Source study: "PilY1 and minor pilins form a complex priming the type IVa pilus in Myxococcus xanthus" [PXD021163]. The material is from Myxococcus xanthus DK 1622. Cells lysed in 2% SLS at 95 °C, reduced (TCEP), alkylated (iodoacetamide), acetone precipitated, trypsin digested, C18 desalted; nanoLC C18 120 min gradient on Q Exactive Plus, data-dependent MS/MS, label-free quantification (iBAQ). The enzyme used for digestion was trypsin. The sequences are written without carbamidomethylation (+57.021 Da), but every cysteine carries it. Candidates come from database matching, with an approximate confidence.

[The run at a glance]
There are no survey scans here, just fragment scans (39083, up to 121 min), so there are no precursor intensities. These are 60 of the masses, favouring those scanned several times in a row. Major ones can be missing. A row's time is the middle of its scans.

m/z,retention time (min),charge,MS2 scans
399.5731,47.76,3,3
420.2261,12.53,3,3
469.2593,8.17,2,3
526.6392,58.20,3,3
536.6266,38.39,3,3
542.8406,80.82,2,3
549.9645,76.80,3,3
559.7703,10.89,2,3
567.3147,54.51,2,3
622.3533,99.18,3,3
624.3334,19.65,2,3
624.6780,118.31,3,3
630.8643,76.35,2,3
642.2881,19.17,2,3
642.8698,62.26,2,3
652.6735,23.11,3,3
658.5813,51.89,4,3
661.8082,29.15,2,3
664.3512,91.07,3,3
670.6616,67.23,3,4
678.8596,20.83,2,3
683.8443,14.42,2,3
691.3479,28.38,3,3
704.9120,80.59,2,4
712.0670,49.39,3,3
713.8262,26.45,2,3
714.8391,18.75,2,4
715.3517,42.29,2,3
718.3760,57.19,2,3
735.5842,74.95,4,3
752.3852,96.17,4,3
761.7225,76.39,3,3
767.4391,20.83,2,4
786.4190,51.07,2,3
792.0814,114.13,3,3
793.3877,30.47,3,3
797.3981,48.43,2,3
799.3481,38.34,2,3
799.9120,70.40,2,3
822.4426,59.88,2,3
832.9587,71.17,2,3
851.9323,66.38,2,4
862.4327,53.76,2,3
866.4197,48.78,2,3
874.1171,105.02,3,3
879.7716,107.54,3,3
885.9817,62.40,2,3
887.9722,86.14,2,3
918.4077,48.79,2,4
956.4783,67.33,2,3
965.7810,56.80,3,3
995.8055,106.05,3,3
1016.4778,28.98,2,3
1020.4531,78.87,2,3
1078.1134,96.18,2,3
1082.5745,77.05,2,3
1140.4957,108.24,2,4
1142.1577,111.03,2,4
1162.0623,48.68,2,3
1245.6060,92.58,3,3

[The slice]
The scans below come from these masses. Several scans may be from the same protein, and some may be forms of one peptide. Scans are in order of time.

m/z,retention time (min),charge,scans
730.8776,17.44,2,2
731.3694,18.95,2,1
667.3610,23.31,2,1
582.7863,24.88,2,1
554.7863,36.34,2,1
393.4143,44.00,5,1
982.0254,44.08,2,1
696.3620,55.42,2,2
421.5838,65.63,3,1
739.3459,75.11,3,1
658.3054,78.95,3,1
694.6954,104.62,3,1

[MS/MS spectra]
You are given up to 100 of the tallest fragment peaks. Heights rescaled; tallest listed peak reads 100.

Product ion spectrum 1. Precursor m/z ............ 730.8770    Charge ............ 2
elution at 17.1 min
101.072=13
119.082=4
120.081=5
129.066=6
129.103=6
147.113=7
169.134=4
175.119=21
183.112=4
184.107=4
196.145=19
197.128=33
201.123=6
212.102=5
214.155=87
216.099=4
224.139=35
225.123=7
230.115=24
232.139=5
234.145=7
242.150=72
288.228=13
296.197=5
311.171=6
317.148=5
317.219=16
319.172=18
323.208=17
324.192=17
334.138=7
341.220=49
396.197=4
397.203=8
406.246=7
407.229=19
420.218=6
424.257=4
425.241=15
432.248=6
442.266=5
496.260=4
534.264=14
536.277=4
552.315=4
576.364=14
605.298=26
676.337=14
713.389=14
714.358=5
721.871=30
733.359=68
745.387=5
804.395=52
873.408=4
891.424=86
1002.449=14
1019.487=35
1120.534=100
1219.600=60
Suggested sequence: QLVTQSAGAANTSGR (99%)
Fragment assignments: {"101.072": "a1", "129.066": "internal-AG", "175.119": "y1", "183.112": "internal-VT-H2O", "201.123": "internal-VT", "212.102": "internal-TQ-H2O", "214.155": "a2", "216.099": "internal-QS", "224.139": "b2-H2O", "225.123": "b2-NH3", "230.115": "internal-TQ", "232.139": "y2", "242.150": "b2", "317.148": "internal-TQS", "319.172": "y3", "323.208": "b3-H2O", "324.192": "b3-NH3", "341.220": "b3", "420.218": "y4", "424.257": "b4-H2O", "425.241": "b4-NH3", "442.266": "b4", "534.264": "y5", "552.315": "b5-H2O", "605.298": "y6", "676.337": "y7", "721.871": "precursor-H2O++", "733.359": "y8", "804.395": "y9", "891.424": "y10", "1019.487": "y11", "1120.534": "y12", "1219.600": "y13"}

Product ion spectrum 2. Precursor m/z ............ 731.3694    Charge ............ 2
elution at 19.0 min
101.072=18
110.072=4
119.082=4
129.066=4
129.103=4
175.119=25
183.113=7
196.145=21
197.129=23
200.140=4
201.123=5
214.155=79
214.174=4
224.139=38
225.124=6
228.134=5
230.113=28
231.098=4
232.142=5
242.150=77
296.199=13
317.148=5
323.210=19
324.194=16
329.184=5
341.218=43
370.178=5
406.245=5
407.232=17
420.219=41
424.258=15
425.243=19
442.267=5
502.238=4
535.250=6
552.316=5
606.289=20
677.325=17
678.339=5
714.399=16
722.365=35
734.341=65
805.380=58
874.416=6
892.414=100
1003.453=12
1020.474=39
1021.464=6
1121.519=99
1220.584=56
Compared with scan 1, this peptide measures about 0.98 Da heavier. Recurring here: that scan's b2, b3, b4, y1, y2 and y4. Shifted by that mass: scan 1's y5 to 535.250, y6 to 606.289, y7 to 677.325, y8 to 734.341, y9 to 805.380.
Suggested sequence: QLVTQSAGAAN(+0.98)TSGR (99%)
Fragment assignments: {"101.072": "a1", "129.066": "internal-AG", "175.119": "y1", "183.113": "internal-VT-H2O", "201.123": "internal-VT", "214.155": "a2", "224.139": "b2-H2O", "225.124": "b2-NH3", "230.113": "internal-TQ", "232.142": "y2", "242.150": "b2", "317.148": "internal-TQS", "323.210": "b3-H2O", "324.194": "b3-NH3", "329.184": "internal-VTQ", "341.218": "b3", "420.219": "y4", "424.258": "b4-H2O", "425.243": "b4-NH3", "442.267": "b4", "535.250": "y5", "552.316": "b5-H2O", "606.289": "y6", "677.325": "y7", "722.365": "precursor-H2O++", "734.341": "y8", "805.380": "y9", "874.416": "y10-H2O", "892.414": "y10", "1003.453": "y11-NH3", "1020.474": "y11", "1121.519": "y12", "1220.584": "y13"}

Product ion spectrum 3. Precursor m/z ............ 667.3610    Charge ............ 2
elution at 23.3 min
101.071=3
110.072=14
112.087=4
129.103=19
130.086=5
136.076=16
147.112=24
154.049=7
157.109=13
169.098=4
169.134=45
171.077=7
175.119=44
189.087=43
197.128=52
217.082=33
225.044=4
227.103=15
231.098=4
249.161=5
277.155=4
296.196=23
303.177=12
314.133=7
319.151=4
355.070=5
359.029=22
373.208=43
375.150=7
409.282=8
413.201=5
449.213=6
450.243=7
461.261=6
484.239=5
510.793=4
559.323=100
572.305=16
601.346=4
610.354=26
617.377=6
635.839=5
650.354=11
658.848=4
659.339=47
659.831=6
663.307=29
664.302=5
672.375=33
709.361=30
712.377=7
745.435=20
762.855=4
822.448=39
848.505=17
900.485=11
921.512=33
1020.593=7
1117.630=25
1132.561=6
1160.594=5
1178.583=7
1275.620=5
Suggested sequence: SEPVVLHAQPEK (99%)
Fragment assignments: {"101.071": "immonium Q", "110.072": "immonium H", "129.103": "y1-H2O", "130.086": "y1-NH3", "147.112": "y1", "169.134": "internal-PV-CO", "189.087": "a2", "197.128": "internal-PV", "217.082": "b2", "227.103": "internal-EP", "296.196": "internal-PVV", "314.133": "b3", "373.208": "y3", "409.282": "internal-PVVL", "413.201": "b4", "450.243": "internal-LHAQ", "461.261": "y8++", "484.239": "y4-NH3", "510.793": "y9++", "559.323": "y10++", "572.305": "y5", "617.377": "internal-PVVLHA", "658.848": "precursor-NH3++", "709.361": "y6", "822.448": "y7", "921.512": "y8", "1020.593": "y9", "1117.630": "y10"}

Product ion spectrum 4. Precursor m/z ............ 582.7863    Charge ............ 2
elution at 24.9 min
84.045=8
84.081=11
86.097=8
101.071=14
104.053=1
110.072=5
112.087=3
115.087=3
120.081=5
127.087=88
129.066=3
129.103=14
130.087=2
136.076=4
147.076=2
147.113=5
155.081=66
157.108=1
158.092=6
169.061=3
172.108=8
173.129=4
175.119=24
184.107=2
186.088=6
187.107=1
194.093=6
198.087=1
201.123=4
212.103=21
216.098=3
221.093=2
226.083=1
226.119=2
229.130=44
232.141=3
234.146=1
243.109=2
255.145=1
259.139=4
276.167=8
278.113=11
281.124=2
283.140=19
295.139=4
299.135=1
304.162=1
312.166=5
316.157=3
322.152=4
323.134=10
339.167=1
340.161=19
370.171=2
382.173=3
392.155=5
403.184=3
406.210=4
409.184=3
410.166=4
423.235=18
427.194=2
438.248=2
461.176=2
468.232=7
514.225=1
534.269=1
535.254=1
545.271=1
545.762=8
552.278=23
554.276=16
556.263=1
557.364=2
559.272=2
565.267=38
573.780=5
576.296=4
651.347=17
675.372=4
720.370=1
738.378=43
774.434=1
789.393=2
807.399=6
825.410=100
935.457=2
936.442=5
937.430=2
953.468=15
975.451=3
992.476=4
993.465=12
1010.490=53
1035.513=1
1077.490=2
Suggested sequence: GPGQSSVEFTR (99%)
Fragment assignments: {"84.045": "immonium E-H2O", "101.071": "immonium Q", "112.087": "immonium R-NH3", "120.081": "immonium F", "127.087": "a2", "155.081": "b2", "157.108": "y1-H2O", "158.092": "y1-NH3", "175.119": "y1", "184.107": "a3", "186.088": "internal-GQ", "187.107": "internal-SV", "194.093": "b3-H2O", "198.087": "internal-QS-H2O", "212.103": "b3", "216.098": "internal-QS", "259.139": "y2-NH3", "276.167": "y2", "283.140": "internal-PGQ", "312.166": "a4", "322.152": "b4-H2O", "323.134": "b4-NH3", "340.161": "b4", "370.171": "internal-PGQS", "403.184": "internal-SSVE", "406.210": "y3-NH3", "409.184": "b5-H2O", "410.166": "b5-NH3", "423.235": "y3", "427.194": "b5", "468.232": "y8-H2O++", "514.225": "b6", "534.269": "y4-H2O", "535.254": "y4-NH3", "545.271": "y10-H2O++", "545.762": "y10-NH3++", "552.278": "y4", "554.276": "y10++", "573.780": "precursor-H2O++", "651.347": "y5", "720.370": "y6-H2O", "738.378": "y6", "807.399": "y7-H2O", "825.410": "y7", "935.457": "y8-H2O", "936.442": "y8-NH3", "953.468": "y8", "992.476": "y9-H2O", "993.465": "y9-NH3", "1010.490": "y9"}

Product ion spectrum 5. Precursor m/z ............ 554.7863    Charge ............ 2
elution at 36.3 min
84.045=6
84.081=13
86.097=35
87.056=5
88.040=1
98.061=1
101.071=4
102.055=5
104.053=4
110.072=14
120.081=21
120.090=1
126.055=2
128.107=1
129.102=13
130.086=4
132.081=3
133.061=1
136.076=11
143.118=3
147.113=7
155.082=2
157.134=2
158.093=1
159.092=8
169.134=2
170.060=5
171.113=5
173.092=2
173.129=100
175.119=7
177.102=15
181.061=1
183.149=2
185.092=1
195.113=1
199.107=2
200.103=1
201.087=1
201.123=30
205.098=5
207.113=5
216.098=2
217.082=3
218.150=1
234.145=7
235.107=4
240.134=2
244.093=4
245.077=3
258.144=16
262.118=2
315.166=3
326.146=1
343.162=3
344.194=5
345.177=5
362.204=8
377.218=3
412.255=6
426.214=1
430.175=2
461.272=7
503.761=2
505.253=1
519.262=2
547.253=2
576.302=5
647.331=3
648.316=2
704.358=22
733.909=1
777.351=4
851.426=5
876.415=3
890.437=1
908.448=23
Suggested sequence: SLGFGADVQSK (99%)
Fragment assignments: {"84.045": "immonium Q-NH3", "84.081": "immonium K-NH3", "86.097": "immonium L/I", "88.040": "immonium D", "101.071": "immonium Q", "120.081": "immonium F", "129.102": "y1-H2O", "130.086": "y1-NH3", "143.118": "internal-LG-CO", "147.113": "y1", "171.113": "internal-LG", "173.129": "a2", "177.102": "internal-GF-CO", "201.123": "b2", "205.098": "internal-GF", "216.098": "internal-QS", "234.145": "y2", "240.134": "b3-H2O", "244.093": "internal-GAD", "258.144": "b3", "262.118": "internal-GFG", "315.166": "y6-H2O++", "343.162": "internal-DVQ", "344.194": "y3-H2O", "345.177": "y3-NH3", "362.204": "y3", "426.214": "y8++", "461.272": "y4", "576.302": "y5", "647.331": "y6", "704.358": "y7", "851.426": "y8", "890.437": "y9-H2O", "908.448": "y9"}

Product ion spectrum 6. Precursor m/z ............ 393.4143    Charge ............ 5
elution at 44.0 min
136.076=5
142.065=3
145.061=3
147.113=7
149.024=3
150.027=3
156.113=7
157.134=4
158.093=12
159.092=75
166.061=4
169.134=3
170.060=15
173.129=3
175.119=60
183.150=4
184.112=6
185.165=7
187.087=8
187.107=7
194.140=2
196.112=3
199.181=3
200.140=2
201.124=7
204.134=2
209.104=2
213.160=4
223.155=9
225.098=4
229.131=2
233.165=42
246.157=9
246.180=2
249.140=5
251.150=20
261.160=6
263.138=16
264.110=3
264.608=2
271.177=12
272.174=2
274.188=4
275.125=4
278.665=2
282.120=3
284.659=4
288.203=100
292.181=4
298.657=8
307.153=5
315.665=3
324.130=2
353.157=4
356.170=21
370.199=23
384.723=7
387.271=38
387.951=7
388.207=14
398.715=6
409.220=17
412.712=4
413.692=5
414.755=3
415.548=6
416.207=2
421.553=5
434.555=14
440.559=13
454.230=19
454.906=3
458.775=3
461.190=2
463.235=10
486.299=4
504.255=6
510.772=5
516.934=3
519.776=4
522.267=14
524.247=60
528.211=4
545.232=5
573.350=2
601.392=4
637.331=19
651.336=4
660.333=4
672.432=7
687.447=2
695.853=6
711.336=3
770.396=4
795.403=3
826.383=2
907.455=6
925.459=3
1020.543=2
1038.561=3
Suggested sequence: HLHHADITIHSGAWVLR (99%)
Fragment assignments: {"145.061": "internal-SG", "158.093": "y1-NH3", "159.092": "immonium W", "175.119": "y1", "185.165": "internal-VL-CO", "194.140": "y3++", "209.104": "internal-HA", "213.160": "internal-VL", "223.155": "a2", "225.098": "internal-HS", "251.150": "b2", "263.138": "b4++", "264.110": "internal-HSG-H2O", "271.177": "y2-NH3", "275.125": "internal-HH", "278.665": "y4-NH3++", "282.120": "internal-HSG", "288.203": "y2", "298.657": "b5++", "324.130": "internal-HAD", "353.157": "internal-HSGA", "356.170": "b6++", "370.199": "b3-H2O", "387.271": "y3", "388.207": "b3", "412.712": "b7++", "421.553": "b11+++", "440.559": "b12+++", "454.230": "b8-H2O++", "461.190": "internal-HHAD", "463.235": "b8++", "510.772": "b9-H2O++", "519.776": "b9++", "573.350": "y4", "660.333": "b12++", "695.853": "b13++", "711.336": "b6", "907.455": "b8-H2O", "925.459": "b8", "1020.543": "b9-H2O"}

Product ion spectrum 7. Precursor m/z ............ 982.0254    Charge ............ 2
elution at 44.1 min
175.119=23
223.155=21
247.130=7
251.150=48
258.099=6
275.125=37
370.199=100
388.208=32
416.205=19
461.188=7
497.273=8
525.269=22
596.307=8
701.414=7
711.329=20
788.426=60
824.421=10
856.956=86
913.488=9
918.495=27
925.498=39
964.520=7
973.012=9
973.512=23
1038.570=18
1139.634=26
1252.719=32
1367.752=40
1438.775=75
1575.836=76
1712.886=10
The same neutral mass as scan 6, in a different charge state and at about the same time. Shared peaks include scan 6's b2, b3, b6 and y1.
Suggested sequence: HLHHADITIHSGAWVLR (99%)
Fragment assignments: {"175.119": "y1", "223.155": "a2", "247.130": "internal-HH-CO", "251.150": "b2", "275.125": "internal-HH", "370.199": "b3-H2O", "388.208": "b3", "461.188": "internal-HHAD", "497.273": "a4", "525.269": "b4", "596.307": "b5", "701.414": "y6", "711.329": "b6", "788.426": "y7", "824.421": "b7", "856.956": "y15++", "913.488": "y16++", "925.498": "y8", "973.012": "precursor-H2O++", "973.512": "precursor-NH3++", "1038.570": "y9", "1139.634": "y10", "1252.719": "y11", "1367.752": "y12", "1438.775": "y13", "1575.836": "y14", "1712.886": "y15"}

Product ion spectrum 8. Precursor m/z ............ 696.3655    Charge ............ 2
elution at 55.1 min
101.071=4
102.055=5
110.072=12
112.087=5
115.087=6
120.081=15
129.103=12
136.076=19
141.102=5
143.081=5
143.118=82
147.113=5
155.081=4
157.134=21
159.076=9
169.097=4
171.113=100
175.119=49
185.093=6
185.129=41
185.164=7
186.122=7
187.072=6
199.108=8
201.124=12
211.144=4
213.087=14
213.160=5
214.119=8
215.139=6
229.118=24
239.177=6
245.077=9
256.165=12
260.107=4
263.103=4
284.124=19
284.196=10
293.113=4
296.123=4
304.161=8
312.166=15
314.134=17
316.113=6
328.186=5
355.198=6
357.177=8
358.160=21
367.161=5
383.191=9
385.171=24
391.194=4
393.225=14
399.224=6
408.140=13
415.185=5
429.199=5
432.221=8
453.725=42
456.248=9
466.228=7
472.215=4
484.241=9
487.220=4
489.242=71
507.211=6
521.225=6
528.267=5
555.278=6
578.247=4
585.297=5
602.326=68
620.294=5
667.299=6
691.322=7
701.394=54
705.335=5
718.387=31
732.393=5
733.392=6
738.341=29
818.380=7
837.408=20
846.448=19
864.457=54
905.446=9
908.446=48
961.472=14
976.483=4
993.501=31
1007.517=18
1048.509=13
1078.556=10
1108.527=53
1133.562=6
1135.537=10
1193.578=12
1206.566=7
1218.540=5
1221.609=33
Suggested sequence: AVLDEYVIGQER (99%)
Fragment assignments: {"101.071": "immonium Q", "102.055": "immonium E", "112.087": "immonium R-NH3", "136.076": "immonium Y", "143.118": "a2", "171.113": "b2", "175.119": "y1", "185.164": "internal-VL-CO", "201.124": "internal-LD-CO", "213.160": "internal-VL", "229.118": "internal-LD", "245.077": "internal-DE", "284.196": "b3", "293.113": "internal-EY", "304.161": "y2", "328.186": "internal-VLD", "358.160": "internal-LDE", "399.224": "b4", "408.140": "internal-DEY", "432.221": "y3", "472.215": "y4-NH3", "489.242": "y4", "507.211": "internal-DEYV", "521.225": "internal-LDEY", "528.267": "b5", "585.297": "y5-NH3", "602.326": "y5", "701.394": "y6", "846.448": "y7-H2O", "864.457": "y7", "993.501": "y8", "1108.527": "y9", "1221.609": "y10"}
Another precursor seems to contribute: LAASSDGAPLDAFR (2+, m/z 695.85): b2 185.129, b3 256.165, y3 393.225, y6 718.387, y9 961.472, y10 1048.509, y11 1135.537

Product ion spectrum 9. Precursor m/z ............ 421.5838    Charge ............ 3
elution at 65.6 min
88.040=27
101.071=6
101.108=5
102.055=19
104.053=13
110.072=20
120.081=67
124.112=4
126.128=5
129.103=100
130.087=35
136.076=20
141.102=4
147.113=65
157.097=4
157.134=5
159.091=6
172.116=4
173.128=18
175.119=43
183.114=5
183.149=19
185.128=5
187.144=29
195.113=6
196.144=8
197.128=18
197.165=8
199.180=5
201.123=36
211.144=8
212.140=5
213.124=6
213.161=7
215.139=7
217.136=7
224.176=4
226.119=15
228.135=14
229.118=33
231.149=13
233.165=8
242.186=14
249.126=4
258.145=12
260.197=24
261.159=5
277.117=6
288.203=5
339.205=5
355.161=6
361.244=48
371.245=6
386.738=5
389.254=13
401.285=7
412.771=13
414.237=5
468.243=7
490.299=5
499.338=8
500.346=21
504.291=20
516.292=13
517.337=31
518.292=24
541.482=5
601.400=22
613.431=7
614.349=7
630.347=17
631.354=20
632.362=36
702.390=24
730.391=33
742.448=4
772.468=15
Suggested sequence: KLFELDGVTLK (99%)
Fragment assignments: {"88.040": "immonium D", "101.108": "a1", "102.055": "immonium E", "120.081": "immonium F", "129.103": "y1-H2O", "130.087": "y1-NH3", "147.113": "y1", "224.176": "b2-H2O", "242.186": "b2", "258.145": "internal-GVT", "260.197": "y2", "361.244": "y3", "371.245": "b3-H2O", "389.254": "b3", "490.299": "a4", "517.337": "y5", "518.292": "b4", "614.349": "b5-NH3", "632.362": "y6"}

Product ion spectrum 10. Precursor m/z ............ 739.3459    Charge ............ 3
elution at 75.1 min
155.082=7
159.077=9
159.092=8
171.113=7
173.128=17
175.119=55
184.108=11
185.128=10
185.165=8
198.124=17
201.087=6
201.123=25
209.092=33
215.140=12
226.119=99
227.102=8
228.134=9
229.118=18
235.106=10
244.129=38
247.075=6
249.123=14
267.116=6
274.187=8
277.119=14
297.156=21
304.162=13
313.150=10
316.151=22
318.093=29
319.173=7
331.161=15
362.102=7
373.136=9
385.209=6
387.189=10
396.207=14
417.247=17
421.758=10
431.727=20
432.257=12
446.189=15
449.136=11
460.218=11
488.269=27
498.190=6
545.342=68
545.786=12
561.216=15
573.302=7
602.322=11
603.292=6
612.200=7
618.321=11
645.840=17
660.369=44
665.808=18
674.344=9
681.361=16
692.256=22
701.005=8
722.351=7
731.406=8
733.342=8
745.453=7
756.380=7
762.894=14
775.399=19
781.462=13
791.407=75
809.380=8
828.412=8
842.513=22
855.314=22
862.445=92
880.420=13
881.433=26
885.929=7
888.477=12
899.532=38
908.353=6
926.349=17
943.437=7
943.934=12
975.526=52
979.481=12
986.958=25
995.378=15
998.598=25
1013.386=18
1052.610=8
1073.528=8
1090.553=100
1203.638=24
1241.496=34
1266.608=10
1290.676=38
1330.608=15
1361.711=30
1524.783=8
Suggested sequence: DKSDDMYASIDLAMDKIER (99%)
Fragment assignments: {"159.077": "internal-AS", "173.128": "internal-SI-CO", "175.119": "y1", "185.128": "internal-LA", "201.123": "internal-SI", "226.119": "b2-H2O", "227.102": "b2-NH3", "229.118": "internal-ID", "235.106": "internal-YA", "244.129": "b2", "247.075": "internal-DM", "304.162": "y2", "313.150": "b3-H2O", "316.151": "internal-SID", "318.093": "internal-SDD", "331.161": "b3", "362.102": "internal-DDM", "387.189": "internal-ASID", "396.207": "y6++", "417.247": "y3", "431.727": "y7++", "446.189": "b4", "449.136": "internal-SDDM", "488.269": "y8++", "498.190": "b9-H2O++", "545.342": "y4", "545.786": "y9++", "561.216": "b5", "602.322": "y10++", "645.840": "y11++", "660.369": "y5", "681.361": "y12++", "692.256": "b6", "701.005": "y18+++", "733.342": "precursor-H2O+++", "762.894": "y13++", "791.407": "y6", "828.412": "y14++", "855.314": "b7", "862.445": "y7", "885.929": "y15++", "908.353": "b8-H2O", "926.349": "b8", "943.437": "y16++", "943.934": "y16++ iso1", "975.526": "y8", "986.958": "y17++", "995.378": "b9-H2O", "1013.386": "b9", "1073.528": "y9-NH3", "1090.553": "y9", "1203.638": "y10", "1241.496": "b11", "1290.676": "y11", "1361.711": "y12", "1524.783": "y13"}

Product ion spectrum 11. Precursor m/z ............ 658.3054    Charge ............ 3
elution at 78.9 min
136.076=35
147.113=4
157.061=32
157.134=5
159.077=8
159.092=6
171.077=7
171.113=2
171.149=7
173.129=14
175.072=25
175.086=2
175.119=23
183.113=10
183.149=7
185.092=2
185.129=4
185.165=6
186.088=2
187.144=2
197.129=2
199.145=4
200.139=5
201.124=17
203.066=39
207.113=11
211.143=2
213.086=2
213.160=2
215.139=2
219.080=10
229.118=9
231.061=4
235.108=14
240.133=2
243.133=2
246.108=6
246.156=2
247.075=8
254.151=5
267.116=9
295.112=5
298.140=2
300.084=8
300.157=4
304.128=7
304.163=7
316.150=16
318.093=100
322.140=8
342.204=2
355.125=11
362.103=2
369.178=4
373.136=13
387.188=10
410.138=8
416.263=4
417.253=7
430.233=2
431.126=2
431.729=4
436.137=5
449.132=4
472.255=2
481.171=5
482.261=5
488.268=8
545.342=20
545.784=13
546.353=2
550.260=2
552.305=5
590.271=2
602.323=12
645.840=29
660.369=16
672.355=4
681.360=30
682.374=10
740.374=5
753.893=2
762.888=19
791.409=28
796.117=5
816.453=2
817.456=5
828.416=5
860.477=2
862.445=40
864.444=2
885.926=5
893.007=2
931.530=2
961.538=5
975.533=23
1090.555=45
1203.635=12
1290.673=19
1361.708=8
Compared with scan 10, the neutral mass is about 243.12 Da lighter. Recurring here: scan 10's y10++, y11, y11++, y12, y12++, y13++, y14++ and y15++. Moved by the same mass: that scan's b4 to 203.066 (b2 here), b5 to 318.093 (b3 here), b6 to 449.132 (b4 here).
Suggested sequence: SDDMYASIDLAMDKIER (99%)
Fragment assignments: {"136.076": "immonium Y", "157.134": "internal-LA-CO", "159.077": "internal-AS", "173.129": "internal-SI-CO", "175.072": "a2", "175.119": "y1", "183.113": "internal-SI-H2O", "185.129": "internal-LA", "201.124": "internal-SI", "203.066": "b2", "207.113": "internal-YA-CO", "215.139": "internal-IE-CO", "219.080": "internal-DM-CO", "229.118": "internal-ID", "231.061": "internal-DD", "235.108": "internal-YA", "243.133": "internal-IE", "247.075": "internal-DM", "267.116": "internal-MY-CO", "295.112": "internal-MY", "298.140": "internal-SID-H2O", "300.084": "b3-H2O", "300.157": "internal-DLA", "304.128": "internal-YAS-H2O", "304.163": "y2", "316.150": "internal-SID", "318.093": "b3", "322.140": "internal-YAS", "342.204": "internal-IDL", "362.103": "internal-DDM", "387.188": "internal-ASID", "410.138": "internal-DMY", "417.253": "y3", "431.126": "b4-H2O", "431.729": "y7++", "449.132": "b4", "488.268": "y8++", "545.342": "y4", "545.784": "y9++", "602.323": "y10++", "645.840": "y11++", "660.369": "y5", "672.355": "y12-H2O++", "681.360": "y12++", "753.893": "y13-H2O++", "762.888": "y13++", "791.409": "y6", "828.416": "y14++", "862.445": "y7", "885.926": "y15++", "975.533": "y8", "1090.555": "y9", "1203.635": "y10", "1290.673": "y11", "1361.708": "y12"}

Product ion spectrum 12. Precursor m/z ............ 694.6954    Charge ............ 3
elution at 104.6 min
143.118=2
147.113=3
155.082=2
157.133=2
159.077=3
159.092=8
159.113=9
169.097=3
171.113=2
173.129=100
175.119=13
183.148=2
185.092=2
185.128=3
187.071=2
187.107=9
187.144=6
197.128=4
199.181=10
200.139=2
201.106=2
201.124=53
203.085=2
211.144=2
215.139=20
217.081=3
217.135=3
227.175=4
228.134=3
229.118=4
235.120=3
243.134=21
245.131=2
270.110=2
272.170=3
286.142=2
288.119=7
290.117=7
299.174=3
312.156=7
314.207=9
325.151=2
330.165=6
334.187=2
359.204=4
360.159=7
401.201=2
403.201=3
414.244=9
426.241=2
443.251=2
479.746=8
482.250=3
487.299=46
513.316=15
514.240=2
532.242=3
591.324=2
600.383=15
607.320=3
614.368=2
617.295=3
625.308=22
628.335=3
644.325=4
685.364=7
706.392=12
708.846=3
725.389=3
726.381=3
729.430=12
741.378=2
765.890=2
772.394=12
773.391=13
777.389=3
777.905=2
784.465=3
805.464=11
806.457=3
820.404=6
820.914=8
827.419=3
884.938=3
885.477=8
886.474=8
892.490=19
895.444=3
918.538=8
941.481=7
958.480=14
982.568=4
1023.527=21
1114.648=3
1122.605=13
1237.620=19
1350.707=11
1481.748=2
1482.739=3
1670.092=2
Suggested sequence: SILESAMLDVMYEIPSRK (99%)
Fragment assignments: {"147.113": "y1", "159.077": "internal-SA", "173.129": "a2", "183.148": "internal-IP-CO", "185.092": "internal-PS", "199.181": "internal-IL-CO", "201.124": "b2", "203.085": "internal-AM", "211.144": "internal-IP", "215.139": "internal-LE-CO", "217.081": "internal-ES", "217.135": "internal-ML-CO", "227.175": "internal-IL", "229.118": "internal-LD", "243.134": "internal-LE", "245.131": "internal-ML", "270.110": "internal-ESA-H2O", "288.119": "internal-ESA", "290.117": "internal-SAM", "312.156": "internal-LES-H2O", "314.207": "b3", "330.165": "internal-LES", "360.159": "internal-MLD", "401.201": "internal-LESA", "403.201": "internal-SAML", "443.251": "b4", "487.299": "y4", "600.383": "y5", "729.430": "y6", "741.378": "y12++", "820.404": "y14++", "884.938": "y15++", "892.490": "y7", "941.481": "y16++", "1023.527": "y8", "1122.605": "y9", "1237.620": "y10", "1350.707": "y11", "1481.748": "y12", "1482.739": "y12 iso1"}
Another precursor seems to contribute: VLHEQVVLLTILSEELPHVPHSER (4+, m/z 694.39): y1 175.119, b5 607.320, y5 625.308, b6 706.392, b8 918.538, y8 958.480

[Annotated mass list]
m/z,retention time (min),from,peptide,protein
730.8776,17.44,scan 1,QLVTQSAGAANTSGR,Lipoprotein (Q1DEJ3)
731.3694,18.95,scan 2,QLVTQSAGAAN(+0.98)TSGR,Lipoprotein (Q1DEJ3)
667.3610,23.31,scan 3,SEPVVLHAQPEK,clpX
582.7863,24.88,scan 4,GPGQSSVEFTR,Lipoprotein (Q1DEJ3)
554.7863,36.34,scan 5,SLGFGADVQSK,clpX
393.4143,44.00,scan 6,HLHHADITIHSGAWVLR,yfiA
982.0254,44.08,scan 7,HLHHADITIHSGAWVLR,yfiA
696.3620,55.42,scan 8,AVLDEYVIGQER,clpX
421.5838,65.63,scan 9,KLFELDGVTLK,clpX
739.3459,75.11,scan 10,DKSDDMYASIDLAMDKIER,yfiA
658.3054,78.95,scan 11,SDDMYASIDLAMDKIER,yfiA
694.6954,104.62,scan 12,SILESAMLDVMYEIPSRK,clpX

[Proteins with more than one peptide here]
- Scans 1, 2 and 4: 2 peptides of Lipoprotein (MXAN_0662, Q1DEJ3). These scans cover residues 103-128 of its 174 residues.
- Scans 3, 5, 8, 9 and 12: 5 peptides of ATP-dependent Clp protease ATP-binding subunit ClpX (clpX, Q9X5N1). These scans cover residues 73-84, 267-277, 338-348, 373-390 and 406-417 of its 427 residues.
- Scans 6, 7, 10 and 11: 3 peptides of Ribosome hibernation promoting factor (yfiA, Q1DDE8). These scans cover residues 46-62 and 65-83 of its 221 residues.